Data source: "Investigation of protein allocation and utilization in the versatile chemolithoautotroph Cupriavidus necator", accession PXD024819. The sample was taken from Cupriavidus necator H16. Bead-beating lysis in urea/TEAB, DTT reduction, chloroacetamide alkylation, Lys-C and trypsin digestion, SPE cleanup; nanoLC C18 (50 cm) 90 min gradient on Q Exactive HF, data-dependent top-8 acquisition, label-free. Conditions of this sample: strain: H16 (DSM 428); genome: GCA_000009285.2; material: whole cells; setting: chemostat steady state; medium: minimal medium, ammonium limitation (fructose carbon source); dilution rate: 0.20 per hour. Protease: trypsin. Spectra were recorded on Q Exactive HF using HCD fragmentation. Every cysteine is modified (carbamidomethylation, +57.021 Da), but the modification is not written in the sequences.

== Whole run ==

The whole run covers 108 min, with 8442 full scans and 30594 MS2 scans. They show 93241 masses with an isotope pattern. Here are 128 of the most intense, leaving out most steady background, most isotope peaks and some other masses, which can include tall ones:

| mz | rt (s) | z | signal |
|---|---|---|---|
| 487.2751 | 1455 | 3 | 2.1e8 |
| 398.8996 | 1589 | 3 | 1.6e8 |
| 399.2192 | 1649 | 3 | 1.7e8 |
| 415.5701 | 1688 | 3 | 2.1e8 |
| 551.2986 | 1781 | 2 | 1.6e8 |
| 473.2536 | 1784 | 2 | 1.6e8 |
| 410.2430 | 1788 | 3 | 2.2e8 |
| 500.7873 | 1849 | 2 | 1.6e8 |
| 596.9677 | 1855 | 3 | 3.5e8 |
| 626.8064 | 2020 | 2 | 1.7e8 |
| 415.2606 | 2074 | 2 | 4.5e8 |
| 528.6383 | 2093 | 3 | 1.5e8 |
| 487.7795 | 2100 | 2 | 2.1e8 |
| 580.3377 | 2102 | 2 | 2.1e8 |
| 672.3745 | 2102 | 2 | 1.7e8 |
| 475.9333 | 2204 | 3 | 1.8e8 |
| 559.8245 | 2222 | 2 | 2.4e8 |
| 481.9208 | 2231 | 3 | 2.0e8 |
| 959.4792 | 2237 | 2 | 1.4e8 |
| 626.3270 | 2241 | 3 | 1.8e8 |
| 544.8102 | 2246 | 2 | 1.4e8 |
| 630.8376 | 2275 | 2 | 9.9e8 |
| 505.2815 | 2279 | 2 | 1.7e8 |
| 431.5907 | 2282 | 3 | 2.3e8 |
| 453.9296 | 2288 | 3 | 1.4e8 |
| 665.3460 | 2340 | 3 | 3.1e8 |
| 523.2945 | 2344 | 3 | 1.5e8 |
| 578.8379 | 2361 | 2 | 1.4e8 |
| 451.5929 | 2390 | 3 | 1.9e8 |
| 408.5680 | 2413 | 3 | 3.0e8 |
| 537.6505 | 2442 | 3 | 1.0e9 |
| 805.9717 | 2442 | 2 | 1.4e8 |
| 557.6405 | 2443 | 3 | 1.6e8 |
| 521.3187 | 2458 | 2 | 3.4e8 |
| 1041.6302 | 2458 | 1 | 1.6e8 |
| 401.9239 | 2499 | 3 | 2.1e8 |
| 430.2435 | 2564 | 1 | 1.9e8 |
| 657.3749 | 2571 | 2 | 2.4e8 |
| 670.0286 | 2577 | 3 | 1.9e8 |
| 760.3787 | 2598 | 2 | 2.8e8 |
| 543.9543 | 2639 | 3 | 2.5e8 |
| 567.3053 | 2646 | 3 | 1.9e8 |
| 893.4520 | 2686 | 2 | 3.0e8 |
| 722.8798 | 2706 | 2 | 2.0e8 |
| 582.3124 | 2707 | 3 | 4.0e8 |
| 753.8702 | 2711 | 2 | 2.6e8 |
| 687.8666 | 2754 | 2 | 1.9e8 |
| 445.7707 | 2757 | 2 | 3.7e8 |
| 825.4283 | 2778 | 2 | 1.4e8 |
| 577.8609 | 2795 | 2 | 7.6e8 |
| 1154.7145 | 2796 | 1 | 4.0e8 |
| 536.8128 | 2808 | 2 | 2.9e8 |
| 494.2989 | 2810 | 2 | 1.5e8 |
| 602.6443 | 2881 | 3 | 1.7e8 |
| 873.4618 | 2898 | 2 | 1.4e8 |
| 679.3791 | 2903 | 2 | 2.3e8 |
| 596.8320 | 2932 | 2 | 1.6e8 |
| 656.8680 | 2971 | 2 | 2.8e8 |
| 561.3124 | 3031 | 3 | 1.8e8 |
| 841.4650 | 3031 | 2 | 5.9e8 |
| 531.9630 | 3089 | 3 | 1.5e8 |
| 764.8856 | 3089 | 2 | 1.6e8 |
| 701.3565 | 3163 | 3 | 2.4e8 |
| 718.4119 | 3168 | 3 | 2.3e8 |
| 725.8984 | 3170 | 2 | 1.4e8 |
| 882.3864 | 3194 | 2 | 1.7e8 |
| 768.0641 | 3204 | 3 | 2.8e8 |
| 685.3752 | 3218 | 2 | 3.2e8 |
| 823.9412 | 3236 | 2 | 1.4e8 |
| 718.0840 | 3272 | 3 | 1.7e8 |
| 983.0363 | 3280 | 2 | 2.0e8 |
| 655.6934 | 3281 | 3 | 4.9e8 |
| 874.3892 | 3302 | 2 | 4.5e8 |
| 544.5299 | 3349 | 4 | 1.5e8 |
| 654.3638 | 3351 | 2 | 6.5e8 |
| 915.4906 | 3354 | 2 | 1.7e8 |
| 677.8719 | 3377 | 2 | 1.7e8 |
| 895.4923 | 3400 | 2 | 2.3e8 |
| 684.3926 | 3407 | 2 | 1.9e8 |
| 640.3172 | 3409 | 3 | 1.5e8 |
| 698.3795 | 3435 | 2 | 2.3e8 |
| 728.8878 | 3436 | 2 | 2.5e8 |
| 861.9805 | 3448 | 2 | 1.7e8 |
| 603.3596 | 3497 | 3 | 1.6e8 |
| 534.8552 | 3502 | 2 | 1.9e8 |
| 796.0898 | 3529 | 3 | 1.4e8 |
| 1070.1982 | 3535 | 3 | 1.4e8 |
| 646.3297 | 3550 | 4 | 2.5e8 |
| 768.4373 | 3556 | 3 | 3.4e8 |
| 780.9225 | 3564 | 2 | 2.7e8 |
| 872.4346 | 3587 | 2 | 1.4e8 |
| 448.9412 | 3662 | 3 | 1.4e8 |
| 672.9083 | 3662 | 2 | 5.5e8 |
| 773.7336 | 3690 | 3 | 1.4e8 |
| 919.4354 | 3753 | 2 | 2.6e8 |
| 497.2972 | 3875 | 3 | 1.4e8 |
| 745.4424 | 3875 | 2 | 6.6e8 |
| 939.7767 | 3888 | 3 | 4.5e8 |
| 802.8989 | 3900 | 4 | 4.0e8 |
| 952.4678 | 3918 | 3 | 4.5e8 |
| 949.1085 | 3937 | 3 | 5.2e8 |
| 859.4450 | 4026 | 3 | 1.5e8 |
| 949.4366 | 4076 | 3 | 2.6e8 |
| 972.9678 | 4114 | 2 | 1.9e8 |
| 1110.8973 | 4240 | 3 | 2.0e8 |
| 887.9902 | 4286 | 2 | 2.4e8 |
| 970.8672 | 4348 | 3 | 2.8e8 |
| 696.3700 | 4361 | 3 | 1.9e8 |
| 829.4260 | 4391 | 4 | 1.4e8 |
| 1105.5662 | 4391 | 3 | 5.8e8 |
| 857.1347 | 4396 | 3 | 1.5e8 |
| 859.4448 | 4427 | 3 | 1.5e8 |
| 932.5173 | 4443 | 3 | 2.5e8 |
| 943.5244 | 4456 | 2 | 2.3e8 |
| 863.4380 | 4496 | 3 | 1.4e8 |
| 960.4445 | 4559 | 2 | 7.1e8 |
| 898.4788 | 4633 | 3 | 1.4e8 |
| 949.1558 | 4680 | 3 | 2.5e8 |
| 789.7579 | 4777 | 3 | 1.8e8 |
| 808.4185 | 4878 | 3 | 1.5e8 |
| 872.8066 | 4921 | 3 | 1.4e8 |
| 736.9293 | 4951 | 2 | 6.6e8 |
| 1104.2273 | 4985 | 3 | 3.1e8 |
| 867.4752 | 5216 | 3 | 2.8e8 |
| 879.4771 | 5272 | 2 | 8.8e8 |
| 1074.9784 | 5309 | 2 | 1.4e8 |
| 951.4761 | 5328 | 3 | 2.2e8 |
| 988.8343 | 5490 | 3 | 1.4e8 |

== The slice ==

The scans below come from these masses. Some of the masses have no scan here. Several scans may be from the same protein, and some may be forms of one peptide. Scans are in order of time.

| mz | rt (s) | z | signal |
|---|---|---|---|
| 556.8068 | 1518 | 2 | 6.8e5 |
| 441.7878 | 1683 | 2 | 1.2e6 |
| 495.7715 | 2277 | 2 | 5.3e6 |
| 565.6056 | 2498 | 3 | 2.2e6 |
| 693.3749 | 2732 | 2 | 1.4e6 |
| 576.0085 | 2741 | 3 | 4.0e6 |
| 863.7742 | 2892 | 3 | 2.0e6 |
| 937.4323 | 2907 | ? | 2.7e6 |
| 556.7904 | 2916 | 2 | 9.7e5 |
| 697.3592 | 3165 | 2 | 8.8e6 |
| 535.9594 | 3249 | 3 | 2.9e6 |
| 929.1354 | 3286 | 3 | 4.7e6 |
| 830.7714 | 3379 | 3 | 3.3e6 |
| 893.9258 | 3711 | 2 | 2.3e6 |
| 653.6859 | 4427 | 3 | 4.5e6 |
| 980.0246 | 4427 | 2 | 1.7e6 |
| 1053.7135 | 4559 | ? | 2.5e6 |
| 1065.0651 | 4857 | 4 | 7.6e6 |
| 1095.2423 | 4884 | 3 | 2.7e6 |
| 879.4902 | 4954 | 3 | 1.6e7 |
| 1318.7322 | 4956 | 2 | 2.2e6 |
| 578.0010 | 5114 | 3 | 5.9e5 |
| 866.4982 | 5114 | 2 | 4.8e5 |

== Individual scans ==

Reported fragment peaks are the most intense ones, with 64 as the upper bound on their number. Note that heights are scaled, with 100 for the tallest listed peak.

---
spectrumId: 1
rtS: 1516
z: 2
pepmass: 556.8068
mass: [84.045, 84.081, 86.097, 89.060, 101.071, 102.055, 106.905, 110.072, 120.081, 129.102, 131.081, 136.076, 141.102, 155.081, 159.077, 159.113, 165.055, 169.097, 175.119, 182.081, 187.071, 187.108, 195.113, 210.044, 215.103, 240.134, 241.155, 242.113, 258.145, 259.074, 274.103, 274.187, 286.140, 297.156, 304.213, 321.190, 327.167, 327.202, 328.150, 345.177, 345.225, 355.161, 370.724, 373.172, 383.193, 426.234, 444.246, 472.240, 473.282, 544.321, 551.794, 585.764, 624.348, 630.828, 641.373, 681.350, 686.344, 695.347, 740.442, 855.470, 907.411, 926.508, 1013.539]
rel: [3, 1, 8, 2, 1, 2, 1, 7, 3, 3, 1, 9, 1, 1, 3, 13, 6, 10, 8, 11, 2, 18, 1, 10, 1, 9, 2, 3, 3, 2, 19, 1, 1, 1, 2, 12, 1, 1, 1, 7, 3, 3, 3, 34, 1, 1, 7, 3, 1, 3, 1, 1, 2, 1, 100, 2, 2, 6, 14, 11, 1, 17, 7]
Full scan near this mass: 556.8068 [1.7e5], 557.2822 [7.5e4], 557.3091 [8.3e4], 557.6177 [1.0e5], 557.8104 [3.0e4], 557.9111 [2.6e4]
Fragment ions: 175.119: y1, 274.187: y2, 345.225: y3, 473.282: y4, 544.321: y5, 641.373: y6, 321.190: y6^2, 740.442: y7, 370.724: y7^2, 855.470: y8, 926.508: y9, 1013.539: y10, 187.108: b2, 258.145: b3, 373.172: b4, 472.240: b5, 624.348: y6-NH3, 169.097: b2-H2O, 240.134: b3-H2O, 355.161: b4-H2O, 159.113: a2, 345.177: a4, 444.246: a5, 131.081: internal SA-CO, 159.077: internal SA, 187.071: internal AD, 215.103: internal DV, 274.103: internal SAD, 286.140: internal ADV, 297.156: internal PAQ, 383.193: internal ADVP, 84.045: Imm-Q-NH3, 101.071: Imm-Q
Leading candidate: VSADVPAQAVR
Posterior probability: 0.99
Alternative assignments: none found

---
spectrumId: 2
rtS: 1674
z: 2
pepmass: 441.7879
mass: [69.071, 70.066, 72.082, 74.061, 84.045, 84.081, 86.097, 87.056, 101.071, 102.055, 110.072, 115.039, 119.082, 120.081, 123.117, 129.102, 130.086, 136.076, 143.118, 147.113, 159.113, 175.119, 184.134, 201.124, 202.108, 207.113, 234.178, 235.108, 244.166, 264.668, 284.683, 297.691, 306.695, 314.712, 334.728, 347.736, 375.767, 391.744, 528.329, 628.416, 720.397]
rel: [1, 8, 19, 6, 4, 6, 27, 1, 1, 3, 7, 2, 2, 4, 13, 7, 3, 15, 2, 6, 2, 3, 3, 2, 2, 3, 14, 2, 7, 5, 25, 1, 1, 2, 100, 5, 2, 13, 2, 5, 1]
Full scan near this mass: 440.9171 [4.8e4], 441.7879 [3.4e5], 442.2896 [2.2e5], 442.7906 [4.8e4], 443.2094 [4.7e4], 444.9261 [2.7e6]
Fragment ions: none
Leading candidate: no confident match

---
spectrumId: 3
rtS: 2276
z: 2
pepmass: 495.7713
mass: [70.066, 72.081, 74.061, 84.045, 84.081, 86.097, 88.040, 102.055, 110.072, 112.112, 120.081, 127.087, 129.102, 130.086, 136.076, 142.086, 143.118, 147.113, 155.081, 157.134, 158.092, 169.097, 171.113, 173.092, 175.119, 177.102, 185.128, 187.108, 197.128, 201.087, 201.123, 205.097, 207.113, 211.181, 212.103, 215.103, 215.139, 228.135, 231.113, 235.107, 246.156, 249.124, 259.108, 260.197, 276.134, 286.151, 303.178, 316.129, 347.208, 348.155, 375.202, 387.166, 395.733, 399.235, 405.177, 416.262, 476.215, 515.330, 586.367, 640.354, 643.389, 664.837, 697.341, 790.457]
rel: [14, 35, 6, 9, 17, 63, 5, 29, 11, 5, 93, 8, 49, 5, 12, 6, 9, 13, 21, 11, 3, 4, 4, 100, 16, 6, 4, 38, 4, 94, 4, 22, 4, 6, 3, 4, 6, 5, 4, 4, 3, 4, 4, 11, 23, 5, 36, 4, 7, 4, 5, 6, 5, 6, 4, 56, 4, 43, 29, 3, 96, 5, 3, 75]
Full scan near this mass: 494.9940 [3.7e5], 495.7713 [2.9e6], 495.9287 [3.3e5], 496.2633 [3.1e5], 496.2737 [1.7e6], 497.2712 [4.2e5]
Fragment ions: 175.119: y1, 246.156: y2, 303.178: y3, 416.262: y4, 515.330: y5, 586.367: y6, 643.389: y7, 790.457: y8, 395.733: y8^2, 201.087: b2, 348.155: b3, 405.177: b4, 476.215: b5, 158.092: y1-NH3, 286.151: y3-NH3, 399.235: y4-NH3, 387.166: b4-H2O, 173.092: a2, 143.118: internal AV-CO, 171.113: internal AV, 177.102: internal FG-CO, 205.097: internal FG, 228.135: internal GAV, 276.134: internal FGA, 375.202: internal FGAV, 72.081: Imm-V, 84.045: Imm-E-H2O, 86.097: Imm-L/I, 102.055: Imm-E, 120.081: Imm-F
Leading candidate: AEFGAVLGAR
Posterior probability: 0.99
Alternative assignments: none found

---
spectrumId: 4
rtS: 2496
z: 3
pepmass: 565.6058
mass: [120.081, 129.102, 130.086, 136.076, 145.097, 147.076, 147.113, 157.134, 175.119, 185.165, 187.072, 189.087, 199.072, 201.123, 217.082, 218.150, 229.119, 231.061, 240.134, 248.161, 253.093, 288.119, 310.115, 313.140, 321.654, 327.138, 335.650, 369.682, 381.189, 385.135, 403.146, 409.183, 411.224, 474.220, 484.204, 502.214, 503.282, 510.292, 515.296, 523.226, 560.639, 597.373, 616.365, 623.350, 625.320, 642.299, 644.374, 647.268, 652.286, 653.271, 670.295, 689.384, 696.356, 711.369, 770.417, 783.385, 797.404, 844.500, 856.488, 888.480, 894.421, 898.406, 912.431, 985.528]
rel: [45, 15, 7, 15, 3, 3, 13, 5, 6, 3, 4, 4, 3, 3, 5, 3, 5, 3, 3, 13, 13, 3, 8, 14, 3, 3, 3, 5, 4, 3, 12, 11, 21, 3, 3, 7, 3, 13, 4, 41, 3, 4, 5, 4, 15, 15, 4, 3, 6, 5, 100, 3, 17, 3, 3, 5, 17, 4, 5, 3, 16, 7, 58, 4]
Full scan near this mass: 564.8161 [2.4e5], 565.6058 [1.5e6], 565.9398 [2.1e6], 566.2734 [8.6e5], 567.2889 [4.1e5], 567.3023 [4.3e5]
Fragment ions: 147.113: y1, 248.161: y2, 411.224: y3, 510.292: y4, 625.320: y5, 696.356: y6, 797.404: y7, 912.431: y8, 253.093: b2, 310.115: b3, 409.183: b4, 523.226: b5, 670.295: b6, 335.650: b6^2, 783.385: b7, 898.406: b8, 129.102: y1-H2O, 130.086: y1-NH3, 894.421: y8-H2O, 652.286: b6-H2O, 653.271: b6-NH3, 327.138: b6-NH3^2, 381.189: a4, 642.299: a6, 187.072: internal AD, 189.087: internal DT-CO, 199.072: internal DT-H2O, 201.123: internal ID-CO, 217.082: internal DT, 229.119: internal ID, 288.119: internal DTA, 403.146: internal DTAD, 120.081: Imm-F, 136.076: Imm-Y
Leading candidate: DHGVNFIDTADVYTK
Posterior probability: 0.99
Alternative assignments: none found

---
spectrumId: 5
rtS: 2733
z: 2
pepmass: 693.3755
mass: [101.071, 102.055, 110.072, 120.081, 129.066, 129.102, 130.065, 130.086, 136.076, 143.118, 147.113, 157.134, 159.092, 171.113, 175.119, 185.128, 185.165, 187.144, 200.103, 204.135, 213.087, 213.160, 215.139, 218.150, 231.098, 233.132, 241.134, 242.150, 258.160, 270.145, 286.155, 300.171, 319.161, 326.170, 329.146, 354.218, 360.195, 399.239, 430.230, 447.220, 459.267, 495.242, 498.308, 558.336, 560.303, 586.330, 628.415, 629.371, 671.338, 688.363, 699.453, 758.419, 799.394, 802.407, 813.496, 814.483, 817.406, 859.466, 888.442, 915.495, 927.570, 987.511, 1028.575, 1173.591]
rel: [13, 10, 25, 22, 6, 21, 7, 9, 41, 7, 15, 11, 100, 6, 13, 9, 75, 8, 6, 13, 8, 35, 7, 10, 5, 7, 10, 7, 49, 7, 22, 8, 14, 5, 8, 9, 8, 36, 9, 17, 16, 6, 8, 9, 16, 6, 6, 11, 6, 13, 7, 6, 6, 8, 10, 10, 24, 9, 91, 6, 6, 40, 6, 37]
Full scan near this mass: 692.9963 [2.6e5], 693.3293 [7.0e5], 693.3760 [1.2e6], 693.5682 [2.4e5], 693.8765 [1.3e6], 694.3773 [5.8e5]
Fragment ions: 147.113: y1, 204.135: y2, 319.161: y3, 447.220: y4, 560.303: y5, 688.363: y6, 817.406: y7, 888.442: y8, 987.511: y9, 1173.591: y10, 213.160: b2, 399.239: b3, 498.308: b4, 129.102: y1-H2O, 130.086: y1-NH3, 671.338: y6-NH3, 799.394: y7-H2O, 185.165: a2, 143.118: internal VA-CO, 171.113: internal VA, 242.150: internal QL, 258.160: internal WV-CO, 286.155: internal WV, 300.171: internal IW, 329.146: internal AEQ, 101.071: Imm-Q, 102.055: Imm-E, 159.092: Imm-W
Leading candidate: VIWVAEQLQDGK
Posterior probability: 0.99
Alternative assignments: none found

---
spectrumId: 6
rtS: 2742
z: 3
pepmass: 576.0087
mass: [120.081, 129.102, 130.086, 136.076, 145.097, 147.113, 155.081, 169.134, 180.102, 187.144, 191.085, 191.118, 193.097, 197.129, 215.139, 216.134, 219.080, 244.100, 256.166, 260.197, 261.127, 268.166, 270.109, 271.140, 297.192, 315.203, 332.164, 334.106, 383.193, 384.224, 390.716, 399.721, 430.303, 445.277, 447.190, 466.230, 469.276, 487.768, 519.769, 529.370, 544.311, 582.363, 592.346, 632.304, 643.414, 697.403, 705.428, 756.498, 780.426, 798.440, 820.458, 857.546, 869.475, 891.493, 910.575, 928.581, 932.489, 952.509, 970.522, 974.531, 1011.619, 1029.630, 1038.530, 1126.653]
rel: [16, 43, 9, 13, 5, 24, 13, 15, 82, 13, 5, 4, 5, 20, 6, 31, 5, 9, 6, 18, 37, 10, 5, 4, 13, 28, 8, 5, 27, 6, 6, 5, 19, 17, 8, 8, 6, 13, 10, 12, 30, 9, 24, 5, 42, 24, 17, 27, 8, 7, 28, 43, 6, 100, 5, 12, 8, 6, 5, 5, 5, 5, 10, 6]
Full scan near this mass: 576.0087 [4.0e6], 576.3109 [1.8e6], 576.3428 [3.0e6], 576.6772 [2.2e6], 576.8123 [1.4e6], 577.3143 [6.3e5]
Fragment ions: 147.113: y1, 260.197: y2, 187.144: y3^2, 430.303: y4, 529.370: y5, 643.414: y6, 756.498: y7, 857.546: y8, 928.581: y9, 1029.630: y10, 216.134: b2, 315.203: b3, 469.276: b5, 582.363: b6, 798.440: b8, 399.721: b8^2, 869.475: b9, 970.522: b10, 129.102: y1-H2O, 130.086: y1-NH3, 910.575: y9-H2O, 1011.619: y10-H2O, 1126.653: y11-H2O, 697.403: y14-H2O^2, 297.192: b3-H2O, 780.426: b8-H2O, 390.716: b8-H2O^2, 952.509: b10-H2O, 268.166: internal PGI, 271.140: internal NVG, 383.193: internal PGID, 384.224: internal LNVG
Leading candidate: SKVPGIDTATLNVGLIK
Posterior probability: 0.99
Alternative assignments: none found
Apparently also in the isolation window: LM[Oxidation]ADIFGQIK [z=2] - 261.127: b2, 332.164: b3, 445.277: y4, 447.190: b4, 592.346: y5, 705.428: y6, 820.458: y7, 891.493: y8, 1038.530: y9

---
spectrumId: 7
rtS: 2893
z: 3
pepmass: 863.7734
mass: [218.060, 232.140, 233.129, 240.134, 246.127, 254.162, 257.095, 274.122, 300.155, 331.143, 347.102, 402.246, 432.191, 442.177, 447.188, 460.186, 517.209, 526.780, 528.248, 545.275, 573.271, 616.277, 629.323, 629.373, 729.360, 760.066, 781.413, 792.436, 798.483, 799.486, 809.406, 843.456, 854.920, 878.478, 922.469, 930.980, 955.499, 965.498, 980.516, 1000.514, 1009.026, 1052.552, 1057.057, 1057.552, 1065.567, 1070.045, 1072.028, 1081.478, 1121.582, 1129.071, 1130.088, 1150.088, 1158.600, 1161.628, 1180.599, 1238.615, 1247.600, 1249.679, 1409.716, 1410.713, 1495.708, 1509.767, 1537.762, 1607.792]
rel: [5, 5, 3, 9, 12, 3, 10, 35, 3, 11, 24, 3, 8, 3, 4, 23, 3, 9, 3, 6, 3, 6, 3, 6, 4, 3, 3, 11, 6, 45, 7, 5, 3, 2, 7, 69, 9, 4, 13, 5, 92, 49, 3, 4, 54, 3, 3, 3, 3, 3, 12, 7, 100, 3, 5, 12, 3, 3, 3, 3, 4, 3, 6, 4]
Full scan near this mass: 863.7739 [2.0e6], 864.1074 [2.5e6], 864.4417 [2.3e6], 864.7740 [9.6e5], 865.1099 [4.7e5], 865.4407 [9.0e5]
Fragment ions: 402.246: y3, 629.373: y5, 792.436: y6, 955.499: y7, 1052.552: y8, 526.780: y8^2, 1607.792: y13, 930.980: y15^2, 980.516: y16^2, 1009.026: y17^2, 1065.567: y18^2, 1130.088: y19^2, 1158.600: y20^2, 1238.615: y21^2, 274.122: b2, 331.143: b3, 460.186: b4, 573.271: b5, 729.360: b7, 1249.679: b12, 1537.762: b14, 922.469: y15-NH3^2, 1000.514: y17-NH3^2, 1057.057: y18-NH3^2, 1121.582: y19-NH3^2, 1150.088: y20-NH3^2, 442.177: b4-H2O, 246.127: a2, 432.191: a4, 545.275: a5, 1509.767: a14, 218.060: internal CG, 254.162: internal PR, 300.155: internal GEL, 347.102: internal CGE, 1057.552: y18-NH3^2+i
Leading candidate: LCGELGVPRPVACQPYYNLLNR
Posterior probability: 0.99
Alternative assignments: none found

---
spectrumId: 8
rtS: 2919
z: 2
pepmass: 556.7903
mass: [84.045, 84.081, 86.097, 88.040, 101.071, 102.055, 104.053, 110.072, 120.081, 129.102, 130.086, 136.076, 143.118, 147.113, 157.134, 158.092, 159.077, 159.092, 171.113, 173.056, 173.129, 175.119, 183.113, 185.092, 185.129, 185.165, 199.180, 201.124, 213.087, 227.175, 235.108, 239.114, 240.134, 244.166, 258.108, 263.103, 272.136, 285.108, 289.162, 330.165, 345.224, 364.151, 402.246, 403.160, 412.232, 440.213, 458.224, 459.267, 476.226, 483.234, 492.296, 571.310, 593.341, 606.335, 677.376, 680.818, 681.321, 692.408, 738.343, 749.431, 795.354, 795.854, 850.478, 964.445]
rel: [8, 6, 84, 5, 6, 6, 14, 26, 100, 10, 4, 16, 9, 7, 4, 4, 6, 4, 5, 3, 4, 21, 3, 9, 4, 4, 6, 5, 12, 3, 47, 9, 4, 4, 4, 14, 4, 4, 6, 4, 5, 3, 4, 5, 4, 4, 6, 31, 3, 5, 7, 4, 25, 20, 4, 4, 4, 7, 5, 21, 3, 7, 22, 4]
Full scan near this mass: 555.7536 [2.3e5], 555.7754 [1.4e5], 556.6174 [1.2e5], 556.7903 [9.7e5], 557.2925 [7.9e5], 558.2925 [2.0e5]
Fragment ions: 175.119: y1, 345.224: y3, 492.296: y4, 593.341: y5, 692.408: y6, 749.431: y7, 850.478: y8, 263.103: b2, 364.151: b3, 158.092: y1-NH3, 403.160: b4-H2O, 88.040: a1, 235.108: a2, 143.118: internal AV-CO, 159.077: internal TG, 171.113: internal AV, 173.129: internal VT-CO, 183.113: internal VT-H2O, 201.124: internal VT, 120.081: Imm-F
Leading candidate: DFTGVTFAVR
Posterior probability: 0.99
Alternative assignments: none found

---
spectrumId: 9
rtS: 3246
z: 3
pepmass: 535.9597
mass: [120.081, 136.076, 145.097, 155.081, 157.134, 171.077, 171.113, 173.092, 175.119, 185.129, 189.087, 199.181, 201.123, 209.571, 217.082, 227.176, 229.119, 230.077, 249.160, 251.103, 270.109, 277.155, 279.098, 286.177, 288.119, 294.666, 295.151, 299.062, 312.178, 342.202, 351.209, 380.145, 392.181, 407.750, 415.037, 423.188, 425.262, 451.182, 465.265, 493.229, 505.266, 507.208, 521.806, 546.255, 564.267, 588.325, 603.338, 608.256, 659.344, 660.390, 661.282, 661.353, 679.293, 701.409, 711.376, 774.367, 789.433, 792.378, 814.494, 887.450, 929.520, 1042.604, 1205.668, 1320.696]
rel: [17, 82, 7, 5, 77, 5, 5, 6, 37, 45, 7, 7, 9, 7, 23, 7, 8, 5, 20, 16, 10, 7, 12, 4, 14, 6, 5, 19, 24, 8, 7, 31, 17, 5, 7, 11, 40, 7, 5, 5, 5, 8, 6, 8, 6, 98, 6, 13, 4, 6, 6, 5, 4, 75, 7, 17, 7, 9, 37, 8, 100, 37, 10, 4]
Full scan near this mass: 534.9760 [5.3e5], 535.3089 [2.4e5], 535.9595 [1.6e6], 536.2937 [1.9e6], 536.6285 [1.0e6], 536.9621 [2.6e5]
Fragment ions: 175.119: y1, 312.178: y2, 425.262: y3, 588.325: y4, 294.666: y4^2, 701.409: y5, 351.209: y5^2, 814.494: y6, 407.750: y6^2, 929.520: y7, 465.265: y7^2, 1042.604: y8, 521.806: y8^2, 1205.668: y9, 603.338: y9^2, 1320.696: y10, 711.376: y11^2, 185.129: b2, 286.177: b3, 564.267: b5, 792.378: b7, 295.151: y2-NH3, 546.255: b5-H2O, 659.344: b6-H2O, 774.367: b7-H2O, 887.450: b8-H2O, 157.134: a2, 145.097: internal AT-CO, 155.081: internal AT-H2O, 173.092: internal AT, 189.087: internal TD-CO, 199.181: internal IL-CO, 201.123: internal ID-CO, 217.082: internal TD, 227.176: internal IL, 229.119: internal ID, 249.160: internal YI-CO, 251.103: internal DY-CO, 270.109: internal ATD-H2O, 277.155: internal YI, 279.098: internal DY, 288.119: internal ATD, 342.202: internal IDI, 380.145: internal TDY, 392.181: internal DYI, 451.182: internal ATDY, 493.229: internal TDYI, 505.266: internal YIDI, 507.208: internal DYID, 136.076: Imm-Y
Leading candidate: LATDYIDILYLHR
Posterior probability: 0.99
Alternative assignments: none found

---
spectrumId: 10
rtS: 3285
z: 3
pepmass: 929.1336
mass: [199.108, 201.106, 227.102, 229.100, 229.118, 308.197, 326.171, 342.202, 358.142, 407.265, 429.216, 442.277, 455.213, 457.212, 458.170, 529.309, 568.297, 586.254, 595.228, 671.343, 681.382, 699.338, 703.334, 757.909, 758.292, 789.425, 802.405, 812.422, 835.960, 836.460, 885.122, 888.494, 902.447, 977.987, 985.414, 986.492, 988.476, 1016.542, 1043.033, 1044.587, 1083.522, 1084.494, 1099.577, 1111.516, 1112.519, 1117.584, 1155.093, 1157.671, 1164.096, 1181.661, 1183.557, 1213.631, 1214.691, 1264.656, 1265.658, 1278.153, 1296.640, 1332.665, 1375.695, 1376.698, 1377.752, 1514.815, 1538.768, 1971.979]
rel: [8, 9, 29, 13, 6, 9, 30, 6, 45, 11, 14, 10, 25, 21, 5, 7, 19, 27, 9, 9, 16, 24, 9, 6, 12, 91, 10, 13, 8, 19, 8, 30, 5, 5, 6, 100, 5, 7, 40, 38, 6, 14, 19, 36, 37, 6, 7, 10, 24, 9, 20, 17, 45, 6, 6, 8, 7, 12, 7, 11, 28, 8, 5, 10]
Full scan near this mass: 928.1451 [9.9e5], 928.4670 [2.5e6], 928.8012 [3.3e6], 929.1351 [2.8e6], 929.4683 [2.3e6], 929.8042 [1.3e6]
Fragment ions: 442.277: y4, 529.309: y5, 789.425: y7, 888.494: y8, 1044.587: y10, 1157.671: y11, 1214.691: y12, 1377.752: y13, 1514.815: y14, 757.909: y14^2, 902.447: y16^2, 1971.979: y18, 986.492: y18^2, 1043.033: y19^2, 1099.577: y20^2, 1164.096: y21^2, 1213.631: y22^2, 1278.153: y23^2, 229.100: b2, 358.142: b3, 457.212: b4, 586.254: b5, 699.338: b6, 812.422: b7, 1155.093: y21-H2O^2, 201.106: a2, 429.216: a4, 671.343: a6, 199.108: internal PE-CO, 227.102: internal PE, 229.118: internal EV, 326.171: internal PEV, 342.202: internal VEI, 455.213: internal PEVE, 458.170: internal PACE, 568.297: internal PEVEI, 595.228: internal PACEH, 681.382: internal PEVEIL, 758.292: internal PACEHY
Leading candidate: MPEVEILPACEHYGLGVVPYSPVAR selected as M+2
Posterior probability: 0.99
Alternative assignments: none found

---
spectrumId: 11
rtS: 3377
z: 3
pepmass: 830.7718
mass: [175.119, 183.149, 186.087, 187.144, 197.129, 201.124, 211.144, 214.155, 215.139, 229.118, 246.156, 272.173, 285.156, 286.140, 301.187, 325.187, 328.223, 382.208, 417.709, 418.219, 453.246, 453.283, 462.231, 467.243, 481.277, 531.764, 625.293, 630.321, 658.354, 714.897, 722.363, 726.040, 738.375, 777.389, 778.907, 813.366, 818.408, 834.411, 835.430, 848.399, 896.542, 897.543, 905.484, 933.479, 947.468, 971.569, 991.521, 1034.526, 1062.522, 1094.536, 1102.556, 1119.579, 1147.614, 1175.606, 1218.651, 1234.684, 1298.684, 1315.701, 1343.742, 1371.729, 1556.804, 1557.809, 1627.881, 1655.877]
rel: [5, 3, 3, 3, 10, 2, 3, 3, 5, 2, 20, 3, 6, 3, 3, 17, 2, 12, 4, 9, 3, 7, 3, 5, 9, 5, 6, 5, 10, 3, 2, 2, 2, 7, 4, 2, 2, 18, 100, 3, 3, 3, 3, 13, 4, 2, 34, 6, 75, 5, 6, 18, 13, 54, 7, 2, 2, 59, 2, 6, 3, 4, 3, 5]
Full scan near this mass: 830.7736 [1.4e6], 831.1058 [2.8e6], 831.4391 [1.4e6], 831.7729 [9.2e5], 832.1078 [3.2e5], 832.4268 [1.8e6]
Fragment ions: 175.119: y1, 246.156: y2, 462.231: y4, 625.293: y5, 738.375: y6, 835.430: y7, 418.219: y7^2, 991.521: y9, 1119.579: y10, 1218.651: y11, 1315.701: y12, 658.354: y12^2, 714.897: y13^2, 630.321: b6, 777.389: b7, 834.411: b8, 417.709: b8^2, 933.479: b9, 467.243: b9^2, 1062.522: b10, 531.764: b10^2, 1175.606: b11, 1371.729: b13, 1556.804: b15, 778.907: b15^2, 1655.877: b16, 818.408: y7-NH3, 1102.556: y10-NH3, 1298.684: y12-NH3, 905.484: a9, 1034.526: a10, 1147.614: a11, 1627.881: a16, 183.149: internal IP-CO, 186.087: internal QG, 197.129: internal PV, 201.124: internal VE-CO, 211.144: internal IP, 229.118: internal VE, 285.156: internal VQG, 286.140: internal GVE, 325.187: internal PVQ, 382.208: internal PVQG, 481.277: internal PVQGV, 1557.809: b15+i
Leading candidate: SRAESVFGVEIPVQGVPLYTDAR
Posterior probability: 0.99
Alternative assignments: none found

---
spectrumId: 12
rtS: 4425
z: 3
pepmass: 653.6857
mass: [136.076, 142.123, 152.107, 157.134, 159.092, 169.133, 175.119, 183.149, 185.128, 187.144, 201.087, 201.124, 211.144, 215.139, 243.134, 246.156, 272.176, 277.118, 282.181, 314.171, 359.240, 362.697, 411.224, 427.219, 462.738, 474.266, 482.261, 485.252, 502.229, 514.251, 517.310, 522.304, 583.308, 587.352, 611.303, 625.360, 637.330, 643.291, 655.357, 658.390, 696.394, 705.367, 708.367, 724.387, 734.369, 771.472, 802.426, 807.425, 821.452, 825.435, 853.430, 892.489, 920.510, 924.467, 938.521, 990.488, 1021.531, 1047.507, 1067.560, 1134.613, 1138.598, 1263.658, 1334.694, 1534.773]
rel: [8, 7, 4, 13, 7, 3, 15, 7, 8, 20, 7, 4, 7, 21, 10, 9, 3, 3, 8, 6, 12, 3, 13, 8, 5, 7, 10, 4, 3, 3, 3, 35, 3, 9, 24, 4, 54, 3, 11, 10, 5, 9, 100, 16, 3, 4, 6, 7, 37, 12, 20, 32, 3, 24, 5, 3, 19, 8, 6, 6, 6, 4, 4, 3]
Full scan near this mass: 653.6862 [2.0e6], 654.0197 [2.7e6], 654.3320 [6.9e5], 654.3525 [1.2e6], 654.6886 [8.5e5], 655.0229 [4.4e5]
Fragment ions: 175.119: y1, 246.156: y2, 359.240: y3, 522.304: y4, 637.330: y5, 708.367: y6, 821.452: y7, 892.489: y8, 1021.531: y9, 1134.613: y10, 1263.658: y11, 1334.694: y12, 1534.773: y14, 215.139: b2, 625.360: b6, 696.394: b7, 825.435: b8, 938.521: b9, 1067.560: b10, 1138.598: b11, 807.425: b8-H2O, 920.510: b9-H2O, 187.144: a2, 157.134: internal LA-CO, 183.149: internal PL-CO, 185.128: internal LA, 201.087: internal AE, 211.144: internal PL, 243.134: internal EL, 282.181: internal PLA, 314.171: internal LAE, 411.224: internal PLAE, 482.261: internal PLAEA, 611.303: internal PLAEAE, 136.076: Imm-Y
Leading candidate: LTPLAEAELEAIADYIAR
Posterior probability: 0.99
Alternative assignments: none found

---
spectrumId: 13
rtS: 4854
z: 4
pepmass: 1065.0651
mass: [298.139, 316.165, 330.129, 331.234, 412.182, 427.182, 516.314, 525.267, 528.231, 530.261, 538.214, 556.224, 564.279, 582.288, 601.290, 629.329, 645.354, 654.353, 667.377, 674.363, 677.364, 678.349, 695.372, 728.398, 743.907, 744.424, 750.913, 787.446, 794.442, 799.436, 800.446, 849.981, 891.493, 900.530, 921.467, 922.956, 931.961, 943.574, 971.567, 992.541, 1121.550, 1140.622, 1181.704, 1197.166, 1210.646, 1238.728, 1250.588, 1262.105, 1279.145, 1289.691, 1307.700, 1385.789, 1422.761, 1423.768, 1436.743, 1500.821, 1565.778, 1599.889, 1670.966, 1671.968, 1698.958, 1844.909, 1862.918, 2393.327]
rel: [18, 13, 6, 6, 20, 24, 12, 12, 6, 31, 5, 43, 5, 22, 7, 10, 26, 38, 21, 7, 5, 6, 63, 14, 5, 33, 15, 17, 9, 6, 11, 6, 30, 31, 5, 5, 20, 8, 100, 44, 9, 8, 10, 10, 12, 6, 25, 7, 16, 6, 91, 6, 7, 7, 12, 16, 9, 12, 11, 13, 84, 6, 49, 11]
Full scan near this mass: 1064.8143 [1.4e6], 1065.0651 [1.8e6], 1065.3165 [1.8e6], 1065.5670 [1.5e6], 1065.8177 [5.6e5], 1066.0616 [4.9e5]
Fragment ions: none
Leading candidate: unassigned

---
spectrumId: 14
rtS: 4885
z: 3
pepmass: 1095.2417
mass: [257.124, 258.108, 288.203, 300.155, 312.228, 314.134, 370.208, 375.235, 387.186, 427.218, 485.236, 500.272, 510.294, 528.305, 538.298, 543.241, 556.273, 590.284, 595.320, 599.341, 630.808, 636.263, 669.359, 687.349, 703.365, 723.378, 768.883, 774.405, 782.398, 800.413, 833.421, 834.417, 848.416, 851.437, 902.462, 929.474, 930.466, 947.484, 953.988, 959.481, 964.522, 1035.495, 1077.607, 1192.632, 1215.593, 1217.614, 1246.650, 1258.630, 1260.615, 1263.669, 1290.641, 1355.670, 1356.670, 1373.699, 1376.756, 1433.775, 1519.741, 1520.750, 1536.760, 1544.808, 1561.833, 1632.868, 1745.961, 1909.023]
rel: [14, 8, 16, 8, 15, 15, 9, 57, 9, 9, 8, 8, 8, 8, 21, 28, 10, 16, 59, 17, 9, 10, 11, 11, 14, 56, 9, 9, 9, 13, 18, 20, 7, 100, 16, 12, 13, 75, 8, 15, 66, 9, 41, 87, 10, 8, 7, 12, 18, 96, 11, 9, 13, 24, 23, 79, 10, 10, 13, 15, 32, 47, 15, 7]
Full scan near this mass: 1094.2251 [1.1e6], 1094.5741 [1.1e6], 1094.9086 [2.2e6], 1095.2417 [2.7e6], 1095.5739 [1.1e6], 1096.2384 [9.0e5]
Fragment ions: 288.203: y2, 375.235: y3, 538.298: y4, 595.320: y5, 723.378: y6, 851.437: y7, 964.522: y8, 1077.607: y9, 1192.632: y10, 1263.669: y11, 1376.756: y12, 1433.775: y13, 1561.833: y14, 1632.868: y15, 1745.961: y16, 1909.023: y17, 312.228: b3, 528.305: b5, 599.341: b6, 800.413: b8, 947.484: b9, 1260.615: b12, 1373.699: b13, 1536.760: b14, 833.421: y7-H2O, 834.417: y7-NH3, 1246.650: y11-NH3, 1544.808: y14-NH3, 510.294: b5-H2O, 782.398: b8-H2O, 929.474: b9-H2O, 1356.670: b13-NH3, 1519.741: b14-NH3, 257.124: internal QQ, 300.155: internal LAD, 314.134: internal PTD, 370.208: internal LQQ, 387.186: internal VSEA, 427.218: internal PTDL, 590.284: internal PTDLY, 703.365: internal PTDLYI, 1520.750: b14-NH3+i
Leading candidate: VIVSEASNFPTDLYIAQGLADLLQQGYSLR selected as M+2
Posterior probability: 0.99
Alternative assignments: none found

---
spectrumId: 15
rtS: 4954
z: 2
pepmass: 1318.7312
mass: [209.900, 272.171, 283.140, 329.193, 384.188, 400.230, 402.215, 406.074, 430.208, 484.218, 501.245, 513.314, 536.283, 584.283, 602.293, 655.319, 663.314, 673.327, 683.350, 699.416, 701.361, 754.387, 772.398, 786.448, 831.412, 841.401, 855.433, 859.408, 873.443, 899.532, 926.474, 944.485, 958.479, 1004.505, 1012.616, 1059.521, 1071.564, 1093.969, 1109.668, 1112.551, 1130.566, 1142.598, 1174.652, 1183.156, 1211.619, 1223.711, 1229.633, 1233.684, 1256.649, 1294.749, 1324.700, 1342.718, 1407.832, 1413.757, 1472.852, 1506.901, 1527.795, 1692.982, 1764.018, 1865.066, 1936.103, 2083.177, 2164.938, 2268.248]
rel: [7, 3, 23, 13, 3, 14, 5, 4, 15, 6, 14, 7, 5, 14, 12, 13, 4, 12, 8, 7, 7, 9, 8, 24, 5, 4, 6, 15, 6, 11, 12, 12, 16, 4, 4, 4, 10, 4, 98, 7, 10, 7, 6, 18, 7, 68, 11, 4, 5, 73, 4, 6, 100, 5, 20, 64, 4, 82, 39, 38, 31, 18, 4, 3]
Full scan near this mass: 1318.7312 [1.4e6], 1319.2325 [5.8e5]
Fragment ions: 272.171: y2, 329.193: y3, 400.230: y4, 513.314: y5, 699.416: y7, 786.448: y8, 899.532: y9, 1012.616: y10, 1109.668: y11, 1223.711: y12, 1294.749: y13, 1407.832: y14, 1506.901: y15, 1692.982: y16, 1764.018: y17, 1865.066: y18, 1936.103: y19, 2083.177: y20, 2268.248: y22, 1183.156: y23^2, 1233.684: y24^2, 701.361: b7, 772.398: b8, 873.443: b9, 944.485: b10, 1130.566: b11, 1229.633: b12, 1342.718: b13, 1413.757: b14, 1527.795: b15, 1174.652: y23-NH3^2, 536.283: b6-H2O, 683.350: b7-H2O, 754.387: b8-H2O, 855.433: b9-H2O, 926.474: b10-H2O, 1112.551: b11-H2O, 1211.619: b12-H2O, 1324.700: b13-H2O, 283.140: internal PGQ, 384.188: internal TPGQ, 430.208: internal PGQF, 501.245: internal PGQFA, 602.293: internal PGQFAT
Leading candidate: GLTPGQFATAWVLANPIISSVIAGPR
Posterior probability: 0.99
Alternative assignments: none found

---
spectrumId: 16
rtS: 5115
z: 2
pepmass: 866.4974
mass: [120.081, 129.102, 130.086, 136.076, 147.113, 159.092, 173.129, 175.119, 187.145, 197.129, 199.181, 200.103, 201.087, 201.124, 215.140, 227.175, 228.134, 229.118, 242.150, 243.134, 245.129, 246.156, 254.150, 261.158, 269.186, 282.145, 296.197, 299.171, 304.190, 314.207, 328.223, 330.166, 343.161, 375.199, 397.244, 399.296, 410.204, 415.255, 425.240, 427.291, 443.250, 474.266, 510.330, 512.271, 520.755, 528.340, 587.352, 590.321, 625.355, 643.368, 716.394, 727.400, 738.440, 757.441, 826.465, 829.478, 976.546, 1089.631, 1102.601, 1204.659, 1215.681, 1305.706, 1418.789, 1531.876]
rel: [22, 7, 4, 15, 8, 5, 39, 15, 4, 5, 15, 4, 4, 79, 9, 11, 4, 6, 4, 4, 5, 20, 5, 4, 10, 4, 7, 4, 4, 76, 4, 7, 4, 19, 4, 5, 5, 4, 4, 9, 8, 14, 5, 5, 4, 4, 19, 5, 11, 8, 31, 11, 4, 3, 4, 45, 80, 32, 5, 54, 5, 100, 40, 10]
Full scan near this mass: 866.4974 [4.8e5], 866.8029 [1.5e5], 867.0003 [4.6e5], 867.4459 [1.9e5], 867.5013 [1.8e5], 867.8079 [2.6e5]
Fragment ions: 175.119: y1, 246.156: y2, 375.199: y3, 474.266: y4, 587.352: y5, 716.394: y6, 829.478: y7, 976.546: y8, 1089.631: y9, 1204.659: y10, 1305.706: y11, 1418.789: y12, 1531.876: y13, 201.124: b2, 314.207: b3, 427.291: b4, 528.340: b5, 643.368: b6, 757.441: y13-H2O^2, 296.197: b3-H2O, 510.330: b5-H2O, 625.355: b6-H2O, 738.440: b7-H2O, 173.129: a2, 399.296: a4, 187.145: internal LT-CO, 197.129: internal LT-H2O, 199.181: internal LL-CO, 201.087: internal EA, 215.140: internal LT, 227.175: internal LL, 229.118: internal DL, 243.134: internal IE, 261.158: internal LF, 328.223: internal LLT, 330.166: internal LTD, 443.250: internal LLTD, 120.081: Imm-F
Leading candidate: SLLLTDLFIELVEAR
Posterior probability: 0.99
Alternative assignments: none found

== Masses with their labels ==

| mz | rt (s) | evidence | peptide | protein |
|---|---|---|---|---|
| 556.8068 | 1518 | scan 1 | VSADVPAQAVR | copZ |
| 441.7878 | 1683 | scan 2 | unlabelled | - |
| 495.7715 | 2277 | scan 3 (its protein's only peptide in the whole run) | AEFGAVLGAR | sseA (rests on one peptide) |
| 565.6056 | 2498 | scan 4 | DHGVNFIDTADVYTK | Aldo/keto reductase (Q0JY84) |
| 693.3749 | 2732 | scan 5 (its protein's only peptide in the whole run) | VIWVAEQLQDGK | Uncharacterized protein (Q0K9D8) (rests on one peptide) |
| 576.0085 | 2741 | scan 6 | SKVPGIDTATLNVGLIK | M20/M25/M40 family metallo-hydrolase (Q0K5S5) |
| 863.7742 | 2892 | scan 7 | LCGELGVPRPVACQPYYNLLNR | Aldo/keto reductase (Q0JY84) |
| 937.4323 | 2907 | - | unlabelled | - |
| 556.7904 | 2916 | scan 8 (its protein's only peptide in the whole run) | DFTGVTFAVR | Probable extra-cytoplasmic solute receptor (Q0K4G2) (rests on one peptide) |
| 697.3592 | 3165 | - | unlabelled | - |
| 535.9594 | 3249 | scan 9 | LATDYIDILYLHR | Aldo/keto reductase (Q0JY84) |
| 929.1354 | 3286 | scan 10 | MPEVEILPACEHYGLGVVPYSPVAR selected as M+2 | Aldo/keto reductase (Q0JY84) |
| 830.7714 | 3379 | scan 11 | SRAESVFGVEIPVQGVPLYTDAR | M20/M25/M40 family metallo-hydrolase (Q0K5S5) |
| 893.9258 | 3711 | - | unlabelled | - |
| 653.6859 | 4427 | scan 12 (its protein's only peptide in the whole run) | LTPLAEAELEAIADYIAR | PHG172 (rests on one peptide) |
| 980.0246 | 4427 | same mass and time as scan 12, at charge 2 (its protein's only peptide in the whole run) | LTPLAEAELEAIADYIAR | PHG172 (rests on one peptide) |
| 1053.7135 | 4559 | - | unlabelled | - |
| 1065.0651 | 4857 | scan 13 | unlabelled | - |
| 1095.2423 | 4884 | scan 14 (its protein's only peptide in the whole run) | VIVSEASNFPTDLYIAQGLADLLQQGYSLR selected as M+2 | kynU (rests on one peptide) |
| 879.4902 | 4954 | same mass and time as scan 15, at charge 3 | GLTPGQFATAWVLANPIISSVIAGPR | Aldo/keto reductase (Q0JY84) |
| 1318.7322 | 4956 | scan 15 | GLTPGQFATAWVLANPIISSVIAGPR | Aldo/keto reductase (Q0JY84) |
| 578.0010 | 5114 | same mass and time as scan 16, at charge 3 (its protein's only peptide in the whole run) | SLLLTDLFIELVEAR | kynU (rests on one peptide) |
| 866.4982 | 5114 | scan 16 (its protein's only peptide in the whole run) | SLLLTDLFIELVEAR | kynU (rests on one peptide) |

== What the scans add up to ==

- Scans 4, 7, 9, 10 and 15: 5 peptides of Aldo/keto reductase (H16_B2508, Q0JY84). These scans cover residues 46-60, 113-125, 167-213 and 263-288 of its 344 residues.
- Scans 6 and 11: 2 peptides of M20/M25/M40 family metallo-hydrolase (H16_A3588, Q0K5S5). These scans cover residues 257-273 and 348-370 of its 422 residues.
- Scans 14 and 16: 2 peptides of Kynureninase (kynU, Q0K7X8). These scans cover residues 123-152 and 312-326 of its 418 residues.